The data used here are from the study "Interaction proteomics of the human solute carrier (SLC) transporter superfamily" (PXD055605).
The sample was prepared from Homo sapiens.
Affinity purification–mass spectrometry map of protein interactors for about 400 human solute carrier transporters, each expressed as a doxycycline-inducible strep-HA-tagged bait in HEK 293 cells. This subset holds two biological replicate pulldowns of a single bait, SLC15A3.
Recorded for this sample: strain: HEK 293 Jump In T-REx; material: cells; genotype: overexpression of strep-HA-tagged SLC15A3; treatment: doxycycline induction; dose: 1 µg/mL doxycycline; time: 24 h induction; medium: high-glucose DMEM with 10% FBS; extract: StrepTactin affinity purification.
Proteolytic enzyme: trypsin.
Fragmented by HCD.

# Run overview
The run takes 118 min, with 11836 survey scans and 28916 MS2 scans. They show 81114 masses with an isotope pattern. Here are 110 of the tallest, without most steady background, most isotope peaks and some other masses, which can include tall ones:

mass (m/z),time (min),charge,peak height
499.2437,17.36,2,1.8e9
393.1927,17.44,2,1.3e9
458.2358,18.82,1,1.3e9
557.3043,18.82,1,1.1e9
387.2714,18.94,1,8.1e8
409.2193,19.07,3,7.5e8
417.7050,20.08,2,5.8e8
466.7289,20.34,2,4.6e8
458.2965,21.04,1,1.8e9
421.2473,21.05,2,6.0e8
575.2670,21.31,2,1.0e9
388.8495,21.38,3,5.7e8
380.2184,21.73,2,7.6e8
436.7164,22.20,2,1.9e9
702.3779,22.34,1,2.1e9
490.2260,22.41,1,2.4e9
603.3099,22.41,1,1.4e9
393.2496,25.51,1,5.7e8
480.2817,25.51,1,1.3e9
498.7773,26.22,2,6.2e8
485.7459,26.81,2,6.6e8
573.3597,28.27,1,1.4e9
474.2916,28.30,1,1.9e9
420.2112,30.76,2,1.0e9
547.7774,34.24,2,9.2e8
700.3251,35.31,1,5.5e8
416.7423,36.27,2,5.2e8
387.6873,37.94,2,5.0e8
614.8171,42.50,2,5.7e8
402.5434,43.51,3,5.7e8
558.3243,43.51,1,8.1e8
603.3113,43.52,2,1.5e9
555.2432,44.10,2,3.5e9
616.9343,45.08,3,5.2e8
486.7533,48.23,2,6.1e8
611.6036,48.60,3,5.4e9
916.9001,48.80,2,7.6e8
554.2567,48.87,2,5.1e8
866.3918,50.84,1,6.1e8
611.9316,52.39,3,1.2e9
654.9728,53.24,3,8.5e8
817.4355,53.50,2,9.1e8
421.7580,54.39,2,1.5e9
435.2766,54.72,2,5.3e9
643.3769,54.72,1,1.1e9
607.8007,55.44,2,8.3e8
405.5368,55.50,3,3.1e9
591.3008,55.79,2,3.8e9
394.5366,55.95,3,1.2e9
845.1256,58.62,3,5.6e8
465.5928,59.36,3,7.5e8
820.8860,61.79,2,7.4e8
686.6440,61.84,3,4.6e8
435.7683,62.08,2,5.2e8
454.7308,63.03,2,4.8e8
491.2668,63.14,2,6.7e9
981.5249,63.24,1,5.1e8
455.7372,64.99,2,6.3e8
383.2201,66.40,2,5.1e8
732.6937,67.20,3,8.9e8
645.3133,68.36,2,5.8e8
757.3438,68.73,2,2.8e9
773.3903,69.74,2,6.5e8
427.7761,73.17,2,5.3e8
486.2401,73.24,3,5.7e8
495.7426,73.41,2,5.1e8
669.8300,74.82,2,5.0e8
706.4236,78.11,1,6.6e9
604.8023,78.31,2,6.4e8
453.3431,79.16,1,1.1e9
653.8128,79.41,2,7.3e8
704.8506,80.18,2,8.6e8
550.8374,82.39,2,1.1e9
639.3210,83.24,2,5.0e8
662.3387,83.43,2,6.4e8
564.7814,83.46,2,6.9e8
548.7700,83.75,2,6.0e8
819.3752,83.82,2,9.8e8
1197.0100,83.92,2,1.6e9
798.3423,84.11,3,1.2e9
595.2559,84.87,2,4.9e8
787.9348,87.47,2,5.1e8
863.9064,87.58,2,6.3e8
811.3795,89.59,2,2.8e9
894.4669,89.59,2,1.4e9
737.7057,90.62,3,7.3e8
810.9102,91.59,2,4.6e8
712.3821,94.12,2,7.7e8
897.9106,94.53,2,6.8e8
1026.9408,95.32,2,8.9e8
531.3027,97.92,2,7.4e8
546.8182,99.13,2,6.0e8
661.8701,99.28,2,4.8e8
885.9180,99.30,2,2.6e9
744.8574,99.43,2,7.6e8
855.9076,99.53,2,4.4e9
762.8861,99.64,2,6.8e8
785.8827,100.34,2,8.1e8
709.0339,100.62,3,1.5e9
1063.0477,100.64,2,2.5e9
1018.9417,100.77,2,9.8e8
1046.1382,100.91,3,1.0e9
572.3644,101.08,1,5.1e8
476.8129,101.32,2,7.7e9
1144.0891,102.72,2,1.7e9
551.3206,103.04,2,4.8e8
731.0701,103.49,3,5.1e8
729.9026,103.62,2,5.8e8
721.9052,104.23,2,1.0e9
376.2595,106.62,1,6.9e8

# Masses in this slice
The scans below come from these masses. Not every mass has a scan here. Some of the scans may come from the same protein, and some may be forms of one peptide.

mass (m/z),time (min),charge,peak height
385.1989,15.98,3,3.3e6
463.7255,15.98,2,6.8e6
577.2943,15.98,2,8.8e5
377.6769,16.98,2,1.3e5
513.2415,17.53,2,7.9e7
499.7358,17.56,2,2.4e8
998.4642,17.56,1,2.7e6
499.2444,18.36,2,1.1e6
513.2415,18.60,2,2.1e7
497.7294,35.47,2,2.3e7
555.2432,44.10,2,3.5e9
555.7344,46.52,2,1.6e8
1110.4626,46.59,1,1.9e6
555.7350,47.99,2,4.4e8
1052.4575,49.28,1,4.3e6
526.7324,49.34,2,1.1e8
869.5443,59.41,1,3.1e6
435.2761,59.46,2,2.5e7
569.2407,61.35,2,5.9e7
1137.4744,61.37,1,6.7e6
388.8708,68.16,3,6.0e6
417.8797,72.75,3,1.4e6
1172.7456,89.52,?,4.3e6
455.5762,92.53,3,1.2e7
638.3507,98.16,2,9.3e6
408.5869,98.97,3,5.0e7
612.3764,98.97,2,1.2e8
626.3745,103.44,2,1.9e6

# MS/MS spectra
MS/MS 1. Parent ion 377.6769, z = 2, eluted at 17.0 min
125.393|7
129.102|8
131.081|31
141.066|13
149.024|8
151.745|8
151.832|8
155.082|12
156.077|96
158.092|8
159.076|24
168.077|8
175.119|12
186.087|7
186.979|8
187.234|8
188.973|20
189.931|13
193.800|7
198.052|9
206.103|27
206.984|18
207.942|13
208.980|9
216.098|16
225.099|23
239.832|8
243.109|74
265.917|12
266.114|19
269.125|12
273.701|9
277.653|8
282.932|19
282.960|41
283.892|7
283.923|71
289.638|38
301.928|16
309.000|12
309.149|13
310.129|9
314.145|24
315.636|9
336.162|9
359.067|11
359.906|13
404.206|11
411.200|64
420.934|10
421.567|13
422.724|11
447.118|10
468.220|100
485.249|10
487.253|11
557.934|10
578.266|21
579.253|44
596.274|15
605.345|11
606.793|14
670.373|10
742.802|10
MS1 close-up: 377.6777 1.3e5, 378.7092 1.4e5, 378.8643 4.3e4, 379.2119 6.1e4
Assignments: y1 +H 156.077, y2 +S 243.109, y3 +A 314.145, y4 +P 411.200, y4 2+ 206.103, y5 +G 468.220, y6 +Q 596.274, b2 +AS 159.076, y2-H2O 225.099, y6-H2O 578.266, y6-NH3 579.253, y6-H2O 2+ 289.638, b2-H2O 141.066, b3-H2O 269.125, a2 131.081, int. GP 155.082, int. QG-CO 158.092, int. QG 186.087, int. SQ 216.098
Peptide call: ASQGPASH
Confidence: 99%
From: Solute carrier family 15 member 3 (SLC15A3, Q8IY34)

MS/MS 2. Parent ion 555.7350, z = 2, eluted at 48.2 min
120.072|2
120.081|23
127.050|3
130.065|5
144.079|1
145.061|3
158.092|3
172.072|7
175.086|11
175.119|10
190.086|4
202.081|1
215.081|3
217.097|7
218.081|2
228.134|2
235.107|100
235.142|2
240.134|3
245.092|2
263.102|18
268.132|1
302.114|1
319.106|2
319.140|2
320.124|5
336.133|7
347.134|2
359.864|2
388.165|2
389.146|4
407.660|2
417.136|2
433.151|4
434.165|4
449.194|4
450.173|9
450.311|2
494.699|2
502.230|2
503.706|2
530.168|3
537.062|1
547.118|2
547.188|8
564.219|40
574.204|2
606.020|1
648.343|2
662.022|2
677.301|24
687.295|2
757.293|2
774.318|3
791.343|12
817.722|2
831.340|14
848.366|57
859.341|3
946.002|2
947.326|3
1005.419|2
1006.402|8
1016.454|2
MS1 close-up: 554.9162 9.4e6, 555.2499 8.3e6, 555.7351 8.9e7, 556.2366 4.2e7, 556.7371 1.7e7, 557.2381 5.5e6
Assignments: y1 +R 175.119, y3 +N(+0.98)C(+57.02) 450.173, y4 +N 564.219, y5 +I 677.301, y6 +N 791.343, y7 +G 848.366, b2 +DF 263.102, b3 +G 320.124, b4 +N 434.165, y1-NH3 158.092, y3-NH3 433.151, y4-NH3 547.188, y6-NH3 774.318, y7-NH3 831.340, b2-H2O 245.092, b3-H2O 302.114, b4-NH3 417.136, a2 235.107, int. GN 172.072, int. NI 228.134, int. FGN 319.140, Imm-F 120.081
Peptide call: DFGNINN(+0.98)C(+57.02)R
Confidence: 55%
Runners-up: DFGNIN(+0.98)NC(+57.02)R, probability 45%
Positional isomers that this scan does not fully resolve.
From: Solute carrier family 15 member 3 (SLC15A3, Q8IY34)

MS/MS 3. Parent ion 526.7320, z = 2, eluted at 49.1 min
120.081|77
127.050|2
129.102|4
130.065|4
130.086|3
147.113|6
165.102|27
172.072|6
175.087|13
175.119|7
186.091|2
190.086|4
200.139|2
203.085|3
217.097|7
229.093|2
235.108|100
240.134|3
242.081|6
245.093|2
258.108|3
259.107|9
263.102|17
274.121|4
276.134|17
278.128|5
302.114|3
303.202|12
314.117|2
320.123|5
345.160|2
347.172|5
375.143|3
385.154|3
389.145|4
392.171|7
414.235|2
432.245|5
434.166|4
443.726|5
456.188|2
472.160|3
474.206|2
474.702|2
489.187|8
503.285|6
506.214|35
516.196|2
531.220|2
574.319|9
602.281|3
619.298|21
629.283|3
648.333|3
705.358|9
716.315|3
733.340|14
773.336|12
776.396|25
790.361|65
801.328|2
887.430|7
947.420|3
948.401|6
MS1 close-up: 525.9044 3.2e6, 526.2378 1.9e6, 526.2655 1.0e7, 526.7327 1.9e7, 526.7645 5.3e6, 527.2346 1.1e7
Assignments: y1 +R 175.119, y2 +C 278.128, y3 +N 392.171, y4 +N 506.214, y5 +I 619.298, y6 +N 733.340, y7 +G 790.361, b2 +DF 263.102, b3 +G 320.123, b4 +N 434.166, y3-NH3 375.143, y4-NH3 489.187, y6-NH3 716.315, y7-NH3 773.336, b2-H2O 245.093, b3-H2O 302.114, a2 235.108, int. GN 172.072, int. NN 229.093, Imm-F 120.081
Peptide call: DFGNINNCR
Confidence: 99%
From: Solute carrier family 15 member 3 (SLC15A3, Q8IY34)

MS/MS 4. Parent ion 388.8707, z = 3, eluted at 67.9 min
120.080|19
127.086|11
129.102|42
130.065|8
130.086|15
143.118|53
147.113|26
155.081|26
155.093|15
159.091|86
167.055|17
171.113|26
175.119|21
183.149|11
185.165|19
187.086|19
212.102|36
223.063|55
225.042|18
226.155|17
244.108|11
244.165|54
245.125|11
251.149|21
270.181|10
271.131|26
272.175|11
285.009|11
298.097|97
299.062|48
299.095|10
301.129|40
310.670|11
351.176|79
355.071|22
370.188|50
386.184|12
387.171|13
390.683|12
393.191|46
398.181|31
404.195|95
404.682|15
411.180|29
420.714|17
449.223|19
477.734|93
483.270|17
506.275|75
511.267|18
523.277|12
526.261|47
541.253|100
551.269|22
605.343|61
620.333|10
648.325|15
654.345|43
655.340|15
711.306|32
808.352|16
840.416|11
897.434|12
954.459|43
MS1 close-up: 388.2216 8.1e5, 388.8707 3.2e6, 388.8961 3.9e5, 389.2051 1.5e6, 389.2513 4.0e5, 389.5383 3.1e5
Assignments: y1 +K 147.113, y2 +P 244.165, y3 +C(+57.02) 404.195, y4 +H 541.253, y4 2+ 271.131, y6 +WL 840.416, y6 2+ 420.714, y7 +G 897.434, y7 2+ 449.223, y8 +G 954.459, y8 2+ 477.734, y9 2+ +P 526.261, y9 3+ 351.176, b5 511.267, y1-H2O 129.102, y1-NH3 130.086, y2-H2O 226.155, y3-H2O 386.184, y3-NH3 387.171, a2 183.149, a5 483.270, int. PGG 212.102, int. GGW 301.129, int. PGGW 398.181, int. LHC(+57.02) 411.180, int. PGGWLH 648.325, Imm-W 159.091
Peptide call: LPGGWLHC(+57.02)PK
Confidence: 99%
From: Solute carrier family 15 member 3 (SLC15A3, Q8IY34)

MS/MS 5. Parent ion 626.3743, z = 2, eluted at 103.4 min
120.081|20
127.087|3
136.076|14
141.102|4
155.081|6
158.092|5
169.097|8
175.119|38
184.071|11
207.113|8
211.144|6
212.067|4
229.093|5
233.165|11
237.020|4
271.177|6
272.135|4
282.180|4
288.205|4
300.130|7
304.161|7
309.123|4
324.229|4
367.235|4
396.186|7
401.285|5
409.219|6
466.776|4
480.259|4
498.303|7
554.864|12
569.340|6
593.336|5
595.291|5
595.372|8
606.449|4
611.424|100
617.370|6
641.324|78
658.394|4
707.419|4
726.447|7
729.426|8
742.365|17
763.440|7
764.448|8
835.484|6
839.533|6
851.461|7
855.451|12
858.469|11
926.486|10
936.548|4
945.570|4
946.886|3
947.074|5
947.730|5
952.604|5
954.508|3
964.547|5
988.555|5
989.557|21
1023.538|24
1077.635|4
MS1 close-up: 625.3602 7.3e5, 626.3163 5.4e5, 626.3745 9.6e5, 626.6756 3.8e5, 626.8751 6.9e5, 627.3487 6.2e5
Assignments: y1 +R 175.119, y2 +L 288.205, y3 +L 401.285, y5 +PL 611.424, y6 +D 726.447, y7 +I 839.533, y9 2+ +RL 554.864, b2 +(+27.99)-DR 300.130, b5 +LID 641.324, b7 +PL 851.461, b8 +L 964.547, b9 +L 1077.635, y1-NH3 158.092, y2-NH3 271.177, b3-NH3 396.186, a2 272.135, a8 936.548, precursor-H2O 2+ 617.370, int. PL 211.144, int. PLL 324.229, int. RLID 498.303
Peptide call: (+27.99)-DRLIDPLLLR
Confidence: 85%
From: Solute carrier family 15 member 3 (SLC15A3, Q8IY34)

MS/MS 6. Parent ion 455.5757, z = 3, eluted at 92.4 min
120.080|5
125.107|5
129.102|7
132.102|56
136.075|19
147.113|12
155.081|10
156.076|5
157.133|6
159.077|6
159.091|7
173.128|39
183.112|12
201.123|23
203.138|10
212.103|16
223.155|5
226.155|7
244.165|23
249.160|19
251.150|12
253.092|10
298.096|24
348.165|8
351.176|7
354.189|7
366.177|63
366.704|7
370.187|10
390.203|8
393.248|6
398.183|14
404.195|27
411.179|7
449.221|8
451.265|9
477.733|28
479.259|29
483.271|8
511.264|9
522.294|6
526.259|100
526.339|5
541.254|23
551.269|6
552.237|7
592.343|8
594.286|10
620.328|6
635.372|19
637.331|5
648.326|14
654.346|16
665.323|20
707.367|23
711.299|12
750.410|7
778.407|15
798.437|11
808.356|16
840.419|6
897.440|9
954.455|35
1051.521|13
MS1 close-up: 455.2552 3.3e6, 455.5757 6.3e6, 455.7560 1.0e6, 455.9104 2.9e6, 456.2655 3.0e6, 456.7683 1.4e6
Relative to scan 4, the neutral mass is about 200.12 Da heavier. Shared peaks include scan 4's y4, y6, y7, y7 2+, y8, y8 2+, y9 2+ and y9 3+.
Assignments: y1 +K 147.113, y2 +P 244.165, y3 +C(+57.02) 404.195, y4 +H 541.254, y6 +WL 840.419, y7 +G 897.440, y7 2+ 449.221, y8 +G 954.455, y8 2+ 477.733, y9 +P 1051.521, y9 2+ 526.259, y9 3+ 351.176, b2 +LS 201.123, y1-H2O 129.102, y2-H2O 226.155, b2-H2O 183.112, b4-H2O 393.248, a2 173.128, int. PGG 212.103, int. PGGW 398.183, int. LHC(+57.02) 411.179, int. PGGWL 511.264, int. PGGWLH 648.326, Imm-W 159.091
Peptide call: LSLPGGWLHC(+57.02)PK
Confidence: 99%
From: Solute carrier family 15 member 3 (SLC15A3, Q8IY34)

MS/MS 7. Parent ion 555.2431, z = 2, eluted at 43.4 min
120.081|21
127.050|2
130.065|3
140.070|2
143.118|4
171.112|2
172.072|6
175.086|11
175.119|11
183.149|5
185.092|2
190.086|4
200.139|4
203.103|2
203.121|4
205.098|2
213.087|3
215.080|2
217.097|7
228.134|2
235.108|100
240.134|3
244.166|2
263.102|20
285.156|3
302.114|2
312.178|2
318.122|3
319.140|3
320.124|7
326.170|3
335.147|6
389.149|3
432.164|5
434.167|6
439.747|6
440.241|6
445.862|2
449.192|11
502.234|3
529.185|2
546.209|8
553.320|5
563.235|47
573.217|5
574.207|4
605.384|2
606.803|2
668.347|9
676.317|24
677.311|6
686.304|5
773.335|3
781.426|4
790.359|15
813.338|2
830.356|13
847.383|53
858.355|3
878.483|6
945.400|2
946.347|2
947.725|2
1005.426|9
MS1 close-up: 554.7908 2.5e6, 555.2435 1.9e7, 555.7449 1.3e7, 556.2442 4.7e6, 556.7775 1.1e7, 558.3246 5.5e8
Relative to scan 3, this peptide measures about 57.02 Da heavier. Recurring here: that scan's b2, b3, b4 and y1. Moved by the same mass: that scan's y2 to 335.147, y3 to 449.192, y4 to 563.235, y5 to 676.317, y6 to 790.359.
Assignments: y1 +R 175.119, y2 +C(+57.02) 335.147, y3 +N 449.192, y4 +N 563.235, y5 +I 676.317, y6 +N 790.359, y7 +G 847.383, b2 +DF 263.102, b3 +G 320.124, b4 +N 434.167, y2-NH3 318.122, y3-NH3 432.164, y4-NH3 546.209, y6-NH3 773.335, y7-NH3 830.356, b3-H2O 302.114, a2 235.108, int. GN 172.072, int. NI-CO 200.139, int. FG 205.098, int. NI 228.134, int. GNI 285.156, int. FGN 319.140, Imm-F 120.081
Peptide call: DFGNINNC(+57.02)R
Confidence: 99%
From: Solute carrier family 15 member 3 (SLC15A3, Q8IY34)

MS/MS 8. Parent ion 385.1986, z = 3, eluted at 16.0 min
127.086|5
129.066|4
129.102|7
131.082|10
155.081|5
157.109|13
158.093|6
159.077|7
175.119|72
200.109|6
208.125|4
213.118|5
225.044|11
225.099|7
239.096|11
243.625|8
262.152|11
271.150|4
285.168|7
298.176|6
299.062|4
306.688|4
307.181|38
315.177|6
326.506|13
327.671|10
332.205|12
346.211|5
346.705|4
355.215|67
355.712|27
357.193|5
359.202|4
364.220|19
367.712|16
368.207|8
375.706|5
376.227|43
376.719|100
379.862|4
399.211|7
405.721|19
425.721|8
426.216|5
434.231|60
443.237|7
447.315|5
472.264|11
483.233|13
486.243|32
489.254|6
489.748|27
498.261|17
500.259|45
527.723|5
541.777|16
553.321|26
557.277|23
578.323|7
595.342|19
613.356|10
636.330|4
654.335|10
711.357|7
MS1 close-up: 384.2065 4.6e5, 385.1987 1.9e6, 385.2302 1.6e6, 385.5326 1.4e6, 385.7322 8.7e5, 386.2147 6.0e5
Assignments: y1 +R 175.119, y2 +S 262.152, y3 +H 399.211, y3 2+ 200.109, y4 +S 486.243, y4 2+ 243.625, y5 +A 557.277, y6 +P 654.335, y6 2+ 327.671, y7 +G 711.357, b3 +RAS 315.177, b3 2+ 158.093, b4 +Q 443.237, b5 +G 500.259, y1-H2O 157.109, b4-H2O 2+ 213.118, b5-NH3 483.233, a5 472.264
Peptide call: RASQGPASHSR
Confidence: 99%
From: Solute carrier family 15 member 3 (SLC15A3, Q8IY34)

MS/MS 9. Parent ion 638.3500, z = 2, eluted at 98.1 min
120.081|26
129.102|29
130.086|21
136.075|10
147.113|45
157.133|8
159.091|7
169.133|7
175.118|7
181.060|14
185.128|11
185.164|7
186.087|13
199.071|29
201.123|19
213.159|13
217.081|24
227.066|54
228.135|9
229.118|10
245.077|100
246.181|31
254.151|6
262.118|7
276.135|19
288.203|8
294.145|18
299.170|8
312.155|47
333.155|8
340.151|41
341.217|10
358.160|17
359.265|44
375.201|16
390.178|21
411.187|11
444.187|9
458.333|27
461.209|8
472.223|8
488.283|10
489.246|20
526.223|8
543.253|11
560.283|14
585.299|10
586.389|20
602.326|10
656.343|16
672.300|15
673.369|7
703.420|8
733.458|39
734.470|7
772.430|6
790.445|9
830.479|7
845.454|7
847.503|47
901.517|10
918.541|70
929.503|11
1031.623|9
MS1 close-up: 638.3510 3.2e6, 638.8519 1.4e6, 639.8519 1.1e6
Assignments: y1 +K 147.113, y2 +V 246.181, y3 +L 359.265, y4 +V 458.333, y5 +Q 586.389, y6 +F 733.458, y7 +N 847.503, y8 +A 918.541, y9 +I 1031.623, b2 +ED 245.077, b3 +I 358.160, y1-H2O 129.102, y1-NH3 130.086, y7-NH3 830.479, y8-NH3 901.517, b2-H2O 227.066, b3-H2O 340.151, b4-H2O 411.187, b6-H2O 672.300, a2 217.081, int. IA-CO 157.133, int. IA 185.128, int. VL-CO 185.164, int. AN 186.087, int. DI-CO 201.123, int. VL 213.159, int. QV 228.135, int. DI 229.118, int. NF 262.118, int. FQ 276.135, int. IAN 299.170, int. ANF 333.155, int. QVL 341.217, int. FQV 375.201, int. NFQ 390.178, int. FQVL 488.283, int. NFQV 489.246, Imm-F 120.081
Peptide call: EDIANFQVLVK
Confidence: 99%
From: Solute carrier family 15 member 3 (SLC15A3, Q8IY34)

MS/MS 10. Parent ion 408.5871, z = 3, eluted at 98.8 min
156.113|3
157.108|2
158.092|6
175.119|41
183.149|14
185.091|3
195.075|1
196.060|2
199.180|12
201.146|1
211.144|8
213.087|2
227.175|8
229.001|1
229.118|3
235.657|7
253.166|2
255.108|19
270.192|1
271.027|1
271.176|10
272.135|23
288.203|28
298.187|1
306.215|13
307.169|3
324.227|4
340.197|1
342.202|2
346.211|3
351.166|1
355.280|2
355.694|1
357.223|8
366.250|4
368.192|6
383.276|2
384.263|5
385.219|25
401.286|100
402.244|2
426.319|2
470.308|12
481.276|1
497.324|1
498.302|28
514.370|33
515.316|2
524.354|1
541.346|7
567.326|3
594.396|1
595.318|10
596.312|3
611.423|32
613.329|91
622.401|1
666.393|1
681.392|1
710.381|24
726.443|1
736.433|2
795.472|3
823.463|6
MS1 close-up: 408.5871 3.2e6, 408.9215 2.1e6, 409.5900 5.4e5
Relative to scan 5, the neutral mass is about 27.99 Da lighter. Recurring here: scan 5's y1, y2, y3, y5 and y6. Shifted by that mass: scan 5's b2 to 272.135, b5 to 613.329, b7 to 823.463.
Assignments: y1 +R 175.119, y2 +L 288.203, y3 +L 401.286, y3 2+ 201.146, y4 +L 514.370, y5 +P 611.423, y5 2+ 306.215, y6 +D 726.443, b2 +DR 272.135, b3 +L 385.219, b4 +I 498.302, b5 +D 613.329, b5 2+ 307.169, b6 +P 710.381, b6 2+ 355.694, b7 +L 823.463, y1-H2O 157.108, y1-NH3 158.092, y2-H2O 270.192, y2-NH3 271.176, y3-H2O 383.276, y3-NH3 384.263, y5-NH3 594.396, b2-NH3 255.108, b3-NH3 368.192, b4-NH3 481.276, b5-H2O 595.318, a3 357.223, a4 470.308, a7 795.472, int. PL-CO 183.149, int. DP-CO 185.091, int. LI-CO 199.180, int. PL 211.144, int. DP 213.087, int. LI 227.175, int. ID 229.118, int. PLL 324.227, int. LID 342.202
Peptide call: DRLIDPLLLR
Confidence: 99%
From: Solute carrier family 15 member 3 (SLC15A3, Q8IY34)

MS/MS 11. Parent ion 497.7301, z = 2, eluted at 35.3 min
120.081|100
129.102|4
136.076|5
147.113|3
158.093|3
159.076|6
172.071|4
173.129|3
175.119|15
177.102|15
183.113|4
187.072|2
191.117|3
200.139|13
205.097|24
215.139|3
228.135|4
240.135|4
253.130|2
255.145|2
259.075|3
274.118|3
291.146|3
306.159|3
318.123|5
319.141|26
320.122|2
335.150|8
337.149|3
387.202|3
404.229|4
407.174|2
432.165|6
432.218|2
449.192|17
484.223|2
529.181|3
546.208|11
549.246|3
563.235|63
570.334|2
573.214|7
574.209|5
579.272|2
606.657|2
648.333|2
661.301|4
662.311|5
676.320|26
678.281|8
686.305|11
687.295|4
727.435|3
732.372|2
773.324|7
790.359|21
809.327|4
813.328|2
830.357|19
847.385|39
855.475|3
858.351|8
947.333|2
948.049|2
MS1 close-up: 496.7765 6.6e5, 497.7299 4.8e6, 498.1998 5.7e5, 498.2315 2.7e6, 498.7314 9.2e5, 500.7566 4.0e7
Relative to scan 7, this peptide measures about 115.03 Da lighter. Shared peaks include scan 7's y1, y2, y3, y4, y5, y6 and y7. Shifted by that mass: scan 7's b3 to 205.097 (b2 here), b4 to 319.141 (b3 here).
Assignments: y1 +R 175.119, y2 +C(+57.02) 335.150, y3 +N 449.192, y4 +N 563.235, y5 +I 676.320, y6 +N 790.359, y7 +G 847.385, b2 +FG 205.097, b3 +N 319.141, y1-NH3 158.093, y2-NH3 318.123, y3-NH3 432.165, y4-NH3 546.208, y7-NH3 830.357, a2 177.102, a3 291.146, int. GN 172.071, int. NI-CO 200.139, int. NI 228.135, Imm-F 120.081
Peptide call: FGNINNC(+57.02)R
Confidence: 99%
From: Solute carrier family 15 member 3 (SLC15A3, Q8IY34)

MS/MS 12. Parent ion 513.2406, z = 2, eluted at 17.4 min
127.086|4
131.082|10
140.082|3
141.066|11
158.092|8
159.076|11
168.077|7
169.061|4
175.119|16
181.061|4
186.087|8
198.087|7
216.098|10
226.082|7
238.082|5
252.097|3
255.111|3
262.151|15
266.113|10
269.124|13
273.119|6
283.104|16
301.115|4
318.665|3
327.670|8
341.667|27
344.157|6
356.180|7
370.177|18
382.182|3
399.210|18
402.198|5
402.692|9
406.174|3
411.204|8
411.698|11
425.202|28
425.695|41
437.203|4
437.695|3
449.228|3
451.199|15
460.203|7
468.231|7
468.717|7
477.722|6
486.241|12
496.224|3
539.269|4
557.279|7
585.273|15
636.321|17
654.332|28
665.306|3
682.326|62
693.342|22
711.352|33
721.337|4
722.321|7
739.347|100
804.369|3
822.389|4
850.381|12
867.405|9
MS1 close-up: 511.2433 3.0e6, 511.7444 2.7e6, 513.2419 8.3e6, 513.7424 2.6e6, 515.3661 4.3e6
Assignments: y1 +R 175.119, y2 +S 262.151, y3 +H 399.210, y5 +AS(+27.99) 585.273, y6 +P 682.326, y6 2+ 341.667, y7 +G 739.347, y7 2+ 370.177, y8 +Q 867.405, y9 2+ +S 477.722, b2 +AS 159.076, b4 +QG 344.157, y1-NH3 158.092, y3-NH3 382.182, y4-H2O 496.224, y6-NH3 665.306, y7-H2O 721.337, y7-NH3 722.321, y8-NH3 850.381, y8-H2O 2+ 425.202, y8-NH3 2+ 425.695, y9-H2O 2+ 468.717, b2-H2O 141.066, b3-H2O 269.124, a2 131.082, int. QG 186.087, int. SQ-H2O 198.087, int. SQ 216.098, int. SQG-H2O 255.111, int. SQG 273.119
Peptide call: ASQGPAS(+27.99)HSR
Confidence: 25%
From: Solute carrier family 15 member 3 (SLC15A3, Q8IY34), if the peptide is right

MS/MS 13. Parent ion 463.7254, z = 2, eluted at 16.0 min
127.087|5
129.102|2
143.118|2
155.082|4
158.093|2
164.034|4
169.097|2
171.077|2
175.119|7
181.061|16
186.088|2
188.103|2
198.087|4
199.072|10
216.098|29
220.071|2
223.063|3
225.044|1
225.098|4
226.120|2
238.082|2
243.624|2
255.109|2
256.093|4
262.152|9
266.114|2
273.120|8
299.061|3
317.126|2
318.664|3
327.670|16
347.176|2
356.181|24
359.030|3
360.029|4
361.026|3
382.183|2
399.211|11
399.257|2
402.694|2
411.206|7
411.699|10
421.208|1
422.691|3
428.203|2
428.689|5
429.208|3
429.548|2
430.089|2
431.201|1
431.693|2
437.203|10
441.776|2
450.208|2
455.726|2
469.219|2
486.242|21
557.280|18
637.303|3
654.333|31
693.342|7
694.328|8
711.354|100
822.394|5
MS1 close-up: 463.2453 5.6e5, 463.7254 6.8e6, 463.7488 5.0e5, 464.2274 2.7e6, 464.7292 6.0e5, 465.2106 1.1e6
Relative to scan 8, this peptide measures about 227.14 Da lighter. The two peak together, so the shorter may have broken off the longer in the ion source. Shared peaks include scan 8's y2, y3, y4, y4 2+, y5, y6, y6 2+ and y7. Moved by the same mass: scan 8's b4 to 216.098 (b2 here), b5 to 273.120 (b3 here).
Assignments: y1 +R 175.119, y2 +S 262.152, y3 +H 399.211, y4 +S 486.242, y4 2+ 243.624, y5 +A 557.280, y6 +P 654.333, y6 2+ 327.670, y7 +G 711.354, y7 2+ 356.181, b2 +SQ 216.098, b3 +G 273.120, y1-NH3 158.093, y3-NH3 382.183, y4-NH3 469.219, y6-NH3 637.303, y6-H2O 2+ 318.664, y7-H2O 693.342, y7-NH3 694.328, y7-H2O 2+ 347.176, y8-NH3 822.394, y8-H2O 2+ 411.206, y8-NH3 2+ 411.699, b2-H2O 198.087, b2-NH3 199.072, b3-H2O 255.109, b3-NH3 256.093, a2 188.103, int. GP-CO 127.087, int. GP 155.082, int. PA 169.097, int. QG 186.088, int. SH 225.098, int. GPA 226.120
Peptide call: SQGPASHSR
Confidence: 99%
From: Solute carrier family 15 member 3 (SLC15A3, Q8IY34)

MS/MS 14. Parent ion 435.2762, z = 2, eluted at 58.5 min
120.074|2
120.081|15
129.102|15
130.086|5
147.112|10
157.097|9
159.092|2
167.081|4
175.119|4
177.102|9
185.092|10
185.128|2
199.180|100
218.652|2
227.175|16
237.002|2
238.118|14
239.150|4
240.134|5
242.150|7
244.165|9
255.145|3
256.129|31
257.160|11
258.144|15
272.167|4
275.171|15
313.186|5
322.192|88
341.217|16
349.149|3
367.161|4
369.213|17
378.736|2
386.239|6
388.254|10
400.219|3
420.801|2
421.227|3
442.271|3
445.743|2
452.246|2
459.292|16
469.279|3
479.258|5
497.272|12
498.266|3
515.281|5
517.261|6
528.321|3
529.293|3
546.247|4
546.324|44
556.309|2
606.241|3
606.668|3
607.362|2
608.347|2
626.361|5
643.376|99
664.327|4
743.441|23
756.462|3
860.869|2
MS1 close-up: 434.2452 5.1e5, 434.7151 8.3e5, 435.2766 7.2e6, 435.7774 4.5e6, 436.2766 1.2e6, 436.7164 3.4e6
Assignments: y1 +K 147.112, y2 +Q 275.171, y3 +L 388.254, y4 +A 459.292, y5 +S 546.324, y6 +P 643.376, y6 2+ 322.192, y7 +L 756.462, y7 2+ 378.736, b2 +LL 227.175, y1-H2O 129.102, y1-NH3 130.086, y2-H2O 257.160, y2-NH3 258.144, y4-NH3 442.271, y5-NH3 529.293, y6-H2O 2+ 313.186, a2 199.180, int. PS-CO 157.097, int. PS-H2O 167.081, int. PS 185.092, int. AL 185.128, int. PSA-H2O 238.118, int. LQ 242.150, int. PSA 256.129, int. LPSA 369.213, int. SALQ 400.219, int. PSALQ 497.272
Peptide call: LLPSALQK
Confidence: 99%
From: Solute carrier family 15 member 3 (SLC15A3, Q8IY34)

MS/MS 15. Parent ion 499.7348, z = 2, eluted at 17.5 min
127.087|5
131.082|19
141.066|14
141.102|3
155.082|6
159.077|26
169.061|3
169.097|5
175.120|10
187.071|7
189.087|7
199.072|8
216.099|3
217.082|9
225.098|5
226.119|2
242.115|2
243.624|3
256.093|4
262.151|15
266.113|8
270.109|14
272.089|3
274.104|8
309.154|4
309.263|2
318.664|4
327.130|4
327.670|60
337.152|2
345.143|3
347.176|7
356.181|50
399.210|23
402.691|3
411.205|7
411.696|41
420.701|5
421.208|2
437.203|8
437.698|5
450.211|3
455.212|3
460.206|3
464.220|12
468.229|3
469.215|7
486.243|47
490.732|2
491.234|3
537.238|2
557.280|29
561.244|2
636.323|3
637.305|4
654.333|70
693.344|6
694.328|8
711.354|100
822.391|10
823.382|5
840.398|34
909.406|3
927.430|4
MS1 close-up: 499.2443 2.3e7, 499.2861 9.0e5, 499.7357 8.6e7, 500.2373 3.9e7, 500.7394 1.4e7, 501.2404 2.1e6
Compared with scan 13, this peptide measures about 72.02 Da heavier. The peaks in common include scan 13's y2, y3, y4, y5, y6, y6 2+, y7 and y7 2+. Shifted by that mass: that scan's b3 to 345.143 (b4 here).
Assignments: y1 +R 175.120, y2 +S 262.151, y3 +H 399.210, y4 +S 486.243, y5 +A 557.280, y6 +P 654.333, y6 2+ 327.670, y7 +G 711.354, y7 2+ 356.181, y8 +Q(+0.98) 840.398, y8 2+ 420.701, y9 +S 927.430, y9 2+ 464.220, b2 +AS 159.077, b4 +Q(+0.98)G 345.143, y4-H2O 468.229, y4-NH3 469.215, y6-H2O 636.323, y6-NH3 637.305, y6-H2O 2+ 318.664, y7-H2O 693.344, y7-NH3 694.328, y7-H2O 2+ 347.176, y8-H2O 822.391, y8-H2O 2+ 411.696, y9-H2O 2+ 455.212, b2-H2O 141.066, b3-H2O 270.109, b4-H2O 327.130, a2 131.082, precursor-H2O 2+ 490.732, int. GP-CO 127.087, int. PA-CO 141.102, int. GP 155.082, int. PA 169.097, int. Q(+0.98)G 187.071, int. SQ(+0.98)-CO 189.087, int. SQ(+0.98)-H2O 199.072, int. SQ(+0.98) 217.082, int. SH 225.098, int. GPA 226.119, int. SQ(+0.98)G-H2O 256.093, int. SQ(+0.98)G 274.104
Peptide call: ASQ(+0.98)GPASHSR
Confidence: 99%
From: Solute carrier family 15 member 3 (SLC15A3, Q8IY34)

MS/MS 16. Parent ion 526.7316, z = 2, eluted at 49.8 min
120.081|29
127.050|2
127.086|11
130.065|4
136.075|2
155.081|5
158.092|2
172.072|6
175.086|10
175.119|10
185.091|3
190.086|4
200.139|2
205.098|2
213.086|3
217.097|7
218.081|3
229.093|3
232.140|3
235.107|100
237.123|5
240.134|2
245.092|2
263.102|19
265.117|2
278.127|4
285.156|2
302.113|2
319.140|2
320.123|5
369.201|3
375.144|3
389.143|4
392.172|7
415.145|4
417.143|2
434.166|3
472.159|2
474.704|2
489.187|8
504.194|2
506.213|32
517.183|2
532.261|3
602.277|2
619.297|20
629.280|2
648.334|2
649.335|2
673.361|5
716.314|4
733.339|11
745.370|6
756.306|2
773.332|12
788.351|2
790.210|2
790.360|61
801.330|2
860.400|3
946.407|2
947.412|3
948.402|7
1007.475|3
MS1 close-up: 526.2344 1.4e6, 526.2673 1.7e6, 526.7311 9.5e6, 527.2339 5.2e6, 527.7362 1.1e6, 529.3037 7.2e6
Same precursor as scan 3. Shared peaks include scan 3's b4, y1, y2, y3, y4, y5, y6 and y7.
Assignments: y1 +R 175.119, y2 +C 278.127, y3 +N 392.172, y4 +N 506.213, y5 +I 619.297, y6 +N 733.339, y7 +G 790.360, b2 +DF 263.102, b3 +G 320.123, b4 +N 434.166, y1-NH3 158.092, y3-NH3 375.144, y4-NH3 489.187, y5-NH3 602.277, y6-NH3 716.314, y7-NH3 773.332, b2-H2O 245.092, b3-H2O 302.113, b4-NH3 417.143, a2 235.107, int. GN 172.072, int. FG 205.098, int. NN 229.093, int. GNI 285.156, int. FGN 319.140, Imm-F 120.081
Peptide call: DFGNINNCR
Confidence: 99%
From: Solute carrier family 15 member 3 (SLC15A3, Q8IY34)

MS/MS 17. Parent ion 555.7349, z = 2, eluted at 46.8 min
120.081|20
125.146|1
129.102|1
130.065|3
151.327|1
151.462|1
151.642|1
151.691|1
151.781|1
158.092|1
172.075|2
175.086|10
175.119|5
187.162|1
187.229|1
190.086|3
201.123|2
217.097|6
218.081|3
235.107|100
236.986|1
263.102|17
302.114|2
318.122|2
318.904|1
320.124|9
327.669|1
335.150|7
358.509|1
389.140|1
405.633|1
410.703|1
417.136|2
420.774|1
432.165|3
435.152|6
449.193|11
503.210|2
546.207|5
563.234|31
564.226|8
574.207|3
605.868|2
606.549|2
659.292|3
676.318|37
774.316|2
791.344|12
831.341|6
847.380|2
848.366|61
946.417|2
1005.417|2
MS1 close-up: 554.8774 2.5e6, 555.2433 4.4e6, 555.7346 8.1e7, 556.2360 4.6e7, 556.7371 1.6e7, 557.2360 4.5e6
Relative to scan 7, this peptide measures about 0.98 Da heavier. Shared peaks include scan 7's b2, b3, y1, y2, y3, y4 and y5. Moved by the same mass: scan 7's b4 to 435.152, y6 to 791.344, y7 to 848.366.
Assignments: y1 +R 175.119, y2 +C(+57.02) 335.150, y3 +N 449.193, y4 +N 563.234, y5 +I 676.318, y6 +N(+0.98) 791.344, y7 +G 848.366, b2 +DF 263.102, b3 +G 320.124, b4 +N(+0.98) 435.152, y1-NH3 158.092, y2-NH3 318.122, y3-NH3 432.165, y4-NH3 546.207, y5-NH3 659.292, y6-NH3 774.316, y7-NH3 831.341, b3-H2O 302.114, b4-H2O 417.136, a2 235.107, Imm-F 120.081
Peptide call: DFGN(+0.98)INNC(+57.02)R
Confidence: 99%
From: Solute carrier family 15 member 3 (SLC15A3, Q8IY34)

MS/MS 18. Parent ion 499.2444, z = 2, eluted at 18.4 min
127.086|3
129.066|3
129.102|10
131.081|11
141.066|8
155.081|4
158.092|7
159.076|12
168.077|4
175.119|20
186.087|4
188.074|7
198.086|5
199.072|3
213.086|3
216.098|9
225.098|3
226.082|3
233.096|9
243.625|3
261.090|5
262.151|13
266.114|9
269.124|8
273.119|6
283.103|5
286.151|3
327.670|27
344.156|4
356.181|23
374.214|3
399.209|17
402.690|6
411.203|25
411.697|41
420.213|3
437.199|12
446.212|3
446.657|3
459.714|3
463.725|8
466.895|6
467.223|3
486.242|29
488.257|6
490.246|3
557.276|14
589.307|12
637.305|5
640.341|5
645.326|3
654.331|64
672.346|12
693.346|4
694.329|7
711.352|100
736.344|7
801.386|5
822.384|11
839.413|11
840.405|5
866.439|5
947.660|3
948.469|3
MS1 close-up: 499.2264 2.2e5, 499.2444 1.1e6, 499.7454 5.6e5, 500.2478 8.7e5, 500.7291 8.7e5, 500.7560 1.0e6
Against scan 15, the neutral mass is about 0.98 Da lighter. Recurring here: that scan's y2, y3, y4, y5, y6, y6 2+, y7 and y7 2+. Moved by the same mass, divided by the ion's charge: that scan's b4 to 344.156, y8 to 839.413, y8 2+ to 420.213, y9 2+ to 463.725.
Assignments: y1 +R 175.119, y2 +S 262.151, y3 +H 399.209, y4 +S 486.242, y5 +A 557.276, y6 +P 654.331, y6 2+ 327.670, y7 +G 711.352, y7 2+ 356.181, y8 +Q 839.413, y8 2+ 420.213, y9 2+ +S 463.725, b2 +AS 159.076, b4 +QG 344.156, b8 736.344, y1-NH3 158.092, y6-NH3 637.305, y7-H2O 693.346, y7-NH3 694.329, y8-NH3 822.384, y8-H2O 2+ 411.203, y8-NH3 2+ 411.697, b2-H2O 141.066, b3-H2O 269.124, a2 131.081, int. GP-CO 127.086, int. GP 155.081, int. QG 186.087, int. SQ-H2O 198.086, int. SQ 216.098, int. SH 225.098, int. SQG 273.119
Peptide call: ASQGPASHSR
Confidence: 99%
From: Solute carrier family 15 member 3 (SLC15A3, Q8IY34)

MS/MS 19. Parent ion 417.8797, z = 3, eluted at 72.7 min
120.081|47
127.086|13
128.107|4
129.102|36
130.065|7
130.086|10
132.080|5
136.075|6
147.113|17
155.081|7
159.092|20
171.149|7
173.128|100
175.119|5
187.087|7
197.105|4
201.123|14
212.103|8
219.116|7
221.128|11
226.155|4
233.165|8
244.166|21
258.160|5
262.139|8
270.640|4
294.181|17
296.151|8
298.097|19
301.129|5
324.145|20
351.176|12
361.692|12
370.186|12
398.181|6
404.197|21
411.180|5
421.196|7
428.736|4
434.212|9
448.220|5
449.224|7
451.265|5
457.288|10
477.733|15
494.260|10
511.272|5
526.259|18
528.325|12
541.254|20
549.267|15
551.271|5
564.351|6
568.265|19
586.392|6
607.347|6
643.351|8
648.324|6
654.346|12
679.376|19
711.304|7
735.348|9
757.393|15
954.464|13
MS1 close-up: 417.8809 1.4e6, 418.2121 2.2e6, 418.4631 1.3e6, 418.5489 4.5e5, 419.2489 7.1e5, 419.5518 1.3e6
Against scan 4, this peptide measures about 87.03 Da heavier. The peaks in common include that scan's y2, y3, y4, y7 2+, y8, y8 2+, y9 2+ and y9 3+.
Assignments: y1 +K 147.113, y2 +P 244.166, y3 +C(+57.02) 404.197, y4 +H 541.254, y5 +L 654.346, y7 2+ +GW 449.224, y8 +G 954.464, y8 2+ 477.733, y9 2+ +P 526.259, y9 3+ 351.176, b2 +SL 201.123, y1-H2O 129.102, y1-NH3 130.086, y2-H2O 226.155, a2 173.128, int. PGG 212.103, int. GGW 301.129, int. PGGW 398.181, int. LHC(+57.02) 411.180, int. PGGWLH 648.324, Imm-W 159.092
Peptide call: SLPGGWLHC(+57.02)PK
Confidence: 99%
From: Solute carrier family 15 member 3 (SLC15A3, Q8IY34)

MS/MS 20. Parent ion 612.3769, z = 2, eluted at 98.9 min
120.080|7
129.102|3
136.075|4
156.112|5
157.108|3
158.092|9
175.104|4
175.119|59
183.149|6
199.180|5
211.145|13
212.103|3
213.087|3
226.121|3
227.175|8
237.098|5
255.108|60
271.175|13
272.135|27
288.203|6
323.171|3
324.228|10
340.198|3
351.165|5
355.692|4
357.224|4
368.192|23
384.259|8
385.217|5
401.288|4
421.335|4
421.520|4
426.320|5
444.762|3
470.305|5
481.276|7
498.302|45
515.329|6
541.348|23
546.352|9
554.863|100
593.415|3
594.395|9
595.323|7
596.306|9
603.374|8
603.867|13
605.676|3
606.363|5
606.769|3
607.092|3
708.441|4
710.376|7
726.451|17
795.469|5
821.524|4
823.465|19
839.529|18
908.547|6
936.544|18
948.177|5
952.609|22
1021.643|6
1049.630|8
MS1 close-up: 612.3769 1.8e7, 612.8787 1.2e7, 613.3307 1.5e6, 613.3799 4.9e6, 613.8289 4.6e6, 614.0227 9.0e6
The same neutral mass as scan 10, at another charge and at about the same time. Shared peaks include that scan's b4, b6, b6 2+, b7, y1, y2, y3 and y6.
Assignments: y1 +R 175.119, y2 +L 288.203, y3 +L 401.288, y6 +DPL 726.451, y7 +I 839.529, y8 +L 952.609, y9 2+ +R 554.863, b2 +DR 272.135, b3 +L 385.217, b4 +I 498.302, b6 +DP 710.376, b6 2+ 355.692, b7 +L 823.465, b8 +L 936.544, b9 +L 1049.630, y1-H2O 157.108, y1-NH3 158.092, y2-NH3 271.175, y3-NH3 384.259, y5-NH3 594.395, y6-H2O 708.441, y7-H2O 821.524, y9-NH3 2+ 546.352, b2-NH3 255.108, b3-NH3 368.192, b4-NH3 481.276, b5-H2O 595.323, b5-NH3 596.306, a3 357.224, a4 470.305, a7 795.469, a9 1021.643, precursor-H2O 2+ 603.374, precursor-NH3 2+ 603.867, int. PL-CO 183.149, int. LI-CO 199.180, int. PL 211.145, int. DP 213.087, int. LI 227.175, int. PLL 324.228
Peptide call: DRLIDPLLLR
Confidence: 99%
From: Solute carrier family 15 member 3 (SLC15A3, Q8IY34)

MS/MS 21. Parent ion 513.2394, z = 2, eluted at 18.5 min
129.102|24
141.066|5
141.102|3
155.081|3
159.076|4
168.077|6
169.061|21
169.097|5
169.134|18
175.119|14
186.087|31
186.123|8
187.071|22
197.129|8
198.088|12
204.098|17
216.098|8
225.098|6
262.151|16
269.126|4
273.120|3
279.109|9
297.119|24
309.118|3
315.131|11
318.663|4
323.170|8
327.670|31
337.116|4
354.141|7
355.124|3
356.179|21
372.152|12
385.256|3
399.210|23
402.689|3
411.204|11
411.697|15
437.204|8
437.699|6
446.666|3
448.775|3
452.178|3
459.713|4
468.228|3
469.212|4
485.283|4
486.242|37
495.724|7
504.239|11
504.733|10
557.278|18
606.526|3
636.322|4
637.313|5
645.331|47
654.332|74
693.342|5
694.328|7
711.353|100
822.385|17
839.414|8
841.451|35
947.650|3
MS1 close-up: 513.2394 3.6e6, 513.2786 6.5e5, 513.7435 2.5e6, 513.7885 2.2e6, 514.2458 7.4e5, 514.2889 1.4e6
Compared with scan 18, this peptide measures about 27.99 Da heavier. Shared peaks include scan 18's y3, y4, y5, y6, y6 2+, y7, y7 2+ and y8. Shifted by that mass: scan 18's b2 to 187.071, b4 to 372.152.
Assignments: y1 +R 175.119, y2 +S 262.151, y3 +H 399.210, y4 +S 486.242, y5 +A 557.278, y6 +P 654.332, y6 2+ 327.670, y7 +G 711.353, y7 2+ 356.179, y8 +Q 839.414, b2 +(+27.99)-AS 187.071, b3 +Q 315.131, b4 +G 372.152, y4-H2O 468.228, y6-H2O 636.322, y6-H2O 2+ 318.663, y7-H2O 693.342, y7-NH3 694.328, y8-NH3 822.385, y8-H2O 2+ 411.204, y8-NH3 2+ 411.697, b2-H2O 169.061, b3-H2O 297.119, b4-H2O 354.141, b4-NH3 355.124, b5-NH3 452.178, a2 159.076, precursor-H2O 2+ 504.239, precursor-NH3 2+ 504.733, int. PA-CO 141.102, int. GP 155.081, int. PA 169.097, int. QG 186.087, int. SQ-H2O 198.088, int. SQ 216.098, int. SH 225.098, int. SQG 273.120
Peptide call: (+27.99)-ASQGPASHSR
Confidence: 80%
Runners-up: AS(+27.99)QGPASHSR, probability 10%
Positional isomers that this scan does not fully resolve.
From: Solute carrier family 15 member 3 (SLC15A3, Q8IY34)

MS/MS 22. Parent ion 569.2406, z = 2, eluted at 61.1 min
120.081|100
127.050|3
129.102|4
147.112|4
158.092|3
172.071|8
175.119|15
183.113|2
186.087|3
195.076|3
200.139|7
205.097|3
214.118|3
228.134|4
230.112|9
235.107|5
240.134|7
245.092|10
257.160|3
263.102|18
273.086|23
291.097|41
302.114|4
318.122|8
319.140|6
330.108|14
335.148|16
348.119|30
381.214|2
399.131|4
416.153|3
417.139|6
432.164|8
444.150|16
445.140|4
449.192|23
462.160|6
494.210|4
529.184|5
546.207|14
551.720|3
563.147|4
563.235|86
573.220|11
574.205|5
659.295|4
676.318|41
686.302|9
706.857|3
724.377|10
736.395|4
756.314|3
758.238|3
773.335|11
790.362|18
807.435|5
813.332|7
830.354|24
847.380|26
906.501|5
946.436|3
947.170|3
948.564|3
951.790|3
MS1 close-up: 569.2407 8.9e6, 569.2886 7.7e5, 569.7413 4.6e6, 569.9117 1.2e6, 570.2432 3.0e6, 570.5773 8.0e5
Against scan 7, the neutral mass is about 27.99 Da heavier. Shared peaks include that scan's y1, y2, y3, y4, y5, y6 and y7. Moved by the same mass: scan 7's b2 to 291.097, b3 to 348.119, b4 to 462.160.
Assignments: y1 +R 175.119, y2 +C(+57.02) 335.148, y3 +N 449.192, y4 +N 563.235, y5 +I 676.318, y6 +N 790.362, y7 +G 847.380, b2 +(+27.99)-DF 291.097, b3 +G 348.119, b4 +N 462.160, y1-NH3 158.092, y2-NH3 318.122, y3-NH3 432.164, y4-NH3 546.207, y5-NH3 659.295, y6-NH3 773.335, y7-NH3 830.354, b2-H2O 273.086, b3-H2O 330.108, b4-H2O 444.150, a2 263.102, int. GN 172.071, int. NI-CO 200.139, int. FG 205.097, int. NI 228.134, int. FGN 319.140, Imm-F 120.081
Peptide call: (+27.99)-DFGNINNC(+57.02)R
Confidence: 85%
From: Solute carrier family 15 member 3 (SLC15A3, Q8IY34)

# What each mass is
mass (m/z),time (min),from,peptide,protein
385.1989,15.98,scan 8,RASQGPASHSR,SLC15A3
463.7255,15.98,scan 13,SQGPASHSR,SLC15A3
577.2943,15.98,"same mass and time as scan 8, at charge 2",RASQGPASHSR,SLC15A3
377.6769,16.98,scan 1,ASQGPASH,SLC15A3
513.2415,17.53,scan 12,ASQGPAS(+27.99)HSR (only a guess),"SLC15A3, if the peptide is right"
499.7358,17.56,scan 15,ASQ(+0.98)GPASHSR,SLC15A3
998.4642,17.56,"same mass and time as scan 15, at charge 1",ASQ(+0.98)GPASHSR,SLC15A3
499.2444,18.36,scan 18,ASQGPASHSR,SLC15A3
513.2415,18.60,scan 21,(+27.99)-ASQGPASHSR (site uncertain),SLC15A3
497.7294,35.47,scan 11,FGNINNC(+57.02)R,SLC15A3
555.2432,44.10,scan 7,DFGNINNC(+57.02)R,SLC15A3
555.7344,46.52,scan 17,DFGN(+0.98)INNC(+57.02)R,SLC15A3
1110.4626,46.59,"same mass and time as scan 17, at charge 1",DFGN(+0.98)INNC(+57.02)R,SLC15A3
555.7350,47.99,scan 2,DFGNINN(+0.98)C(+57.02)R (site uncertain),SLC15A3
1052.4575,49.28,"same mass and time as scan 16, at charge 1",DFGNINNCR,SLC15A3
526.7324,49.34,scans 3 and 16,DFGNINNCR,SLC15A3
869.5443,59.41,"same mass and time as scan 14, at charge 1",LLPSALQK,SLC15A3
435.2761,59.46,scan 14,LLPSALQK,SLC15A3
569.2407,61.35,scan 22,(+27.99)-DFGNINNC(+57.02)R,SLC15A3
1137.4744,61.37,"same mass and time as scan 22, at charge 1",(+27.99)-DFGNINNC(+57.02)R,SLC15A3
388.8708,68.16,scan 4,LPGGWLHC(+57.02)PK,SLC15A3
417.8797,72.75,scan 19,SLPGGWLHC(+57.02)PK,SLC15A3
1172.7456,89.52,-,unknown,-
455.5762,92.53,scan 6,LSLPGGWLHC(+57.02)PK,SLC15A3
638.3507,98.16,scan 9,EDIANFQVLVK,SLC15A3
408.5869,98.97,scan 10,DRLIDPLLLR,SLC15A3
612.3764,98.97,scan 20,DRLIDPLLLR,SLC15A3
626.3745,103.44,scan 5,(+27.99)-DRLIDPLLLR,SLC15A3

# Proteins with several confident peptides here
- Scans 1, 2, 3, 4, 5, 6, 7, 8, 9, 10, 11, 13, 14, 15, 16, 17, 18, 19, 20, 21 and 22: 12 peptides of Solute carrier family 15 member 3 (SLC15A3, Q8IY34). These scans cover residues 305-315, 391-400, 403-410, 517-537 and 565-575 of its 581 residues. Scan 12 may belong here too.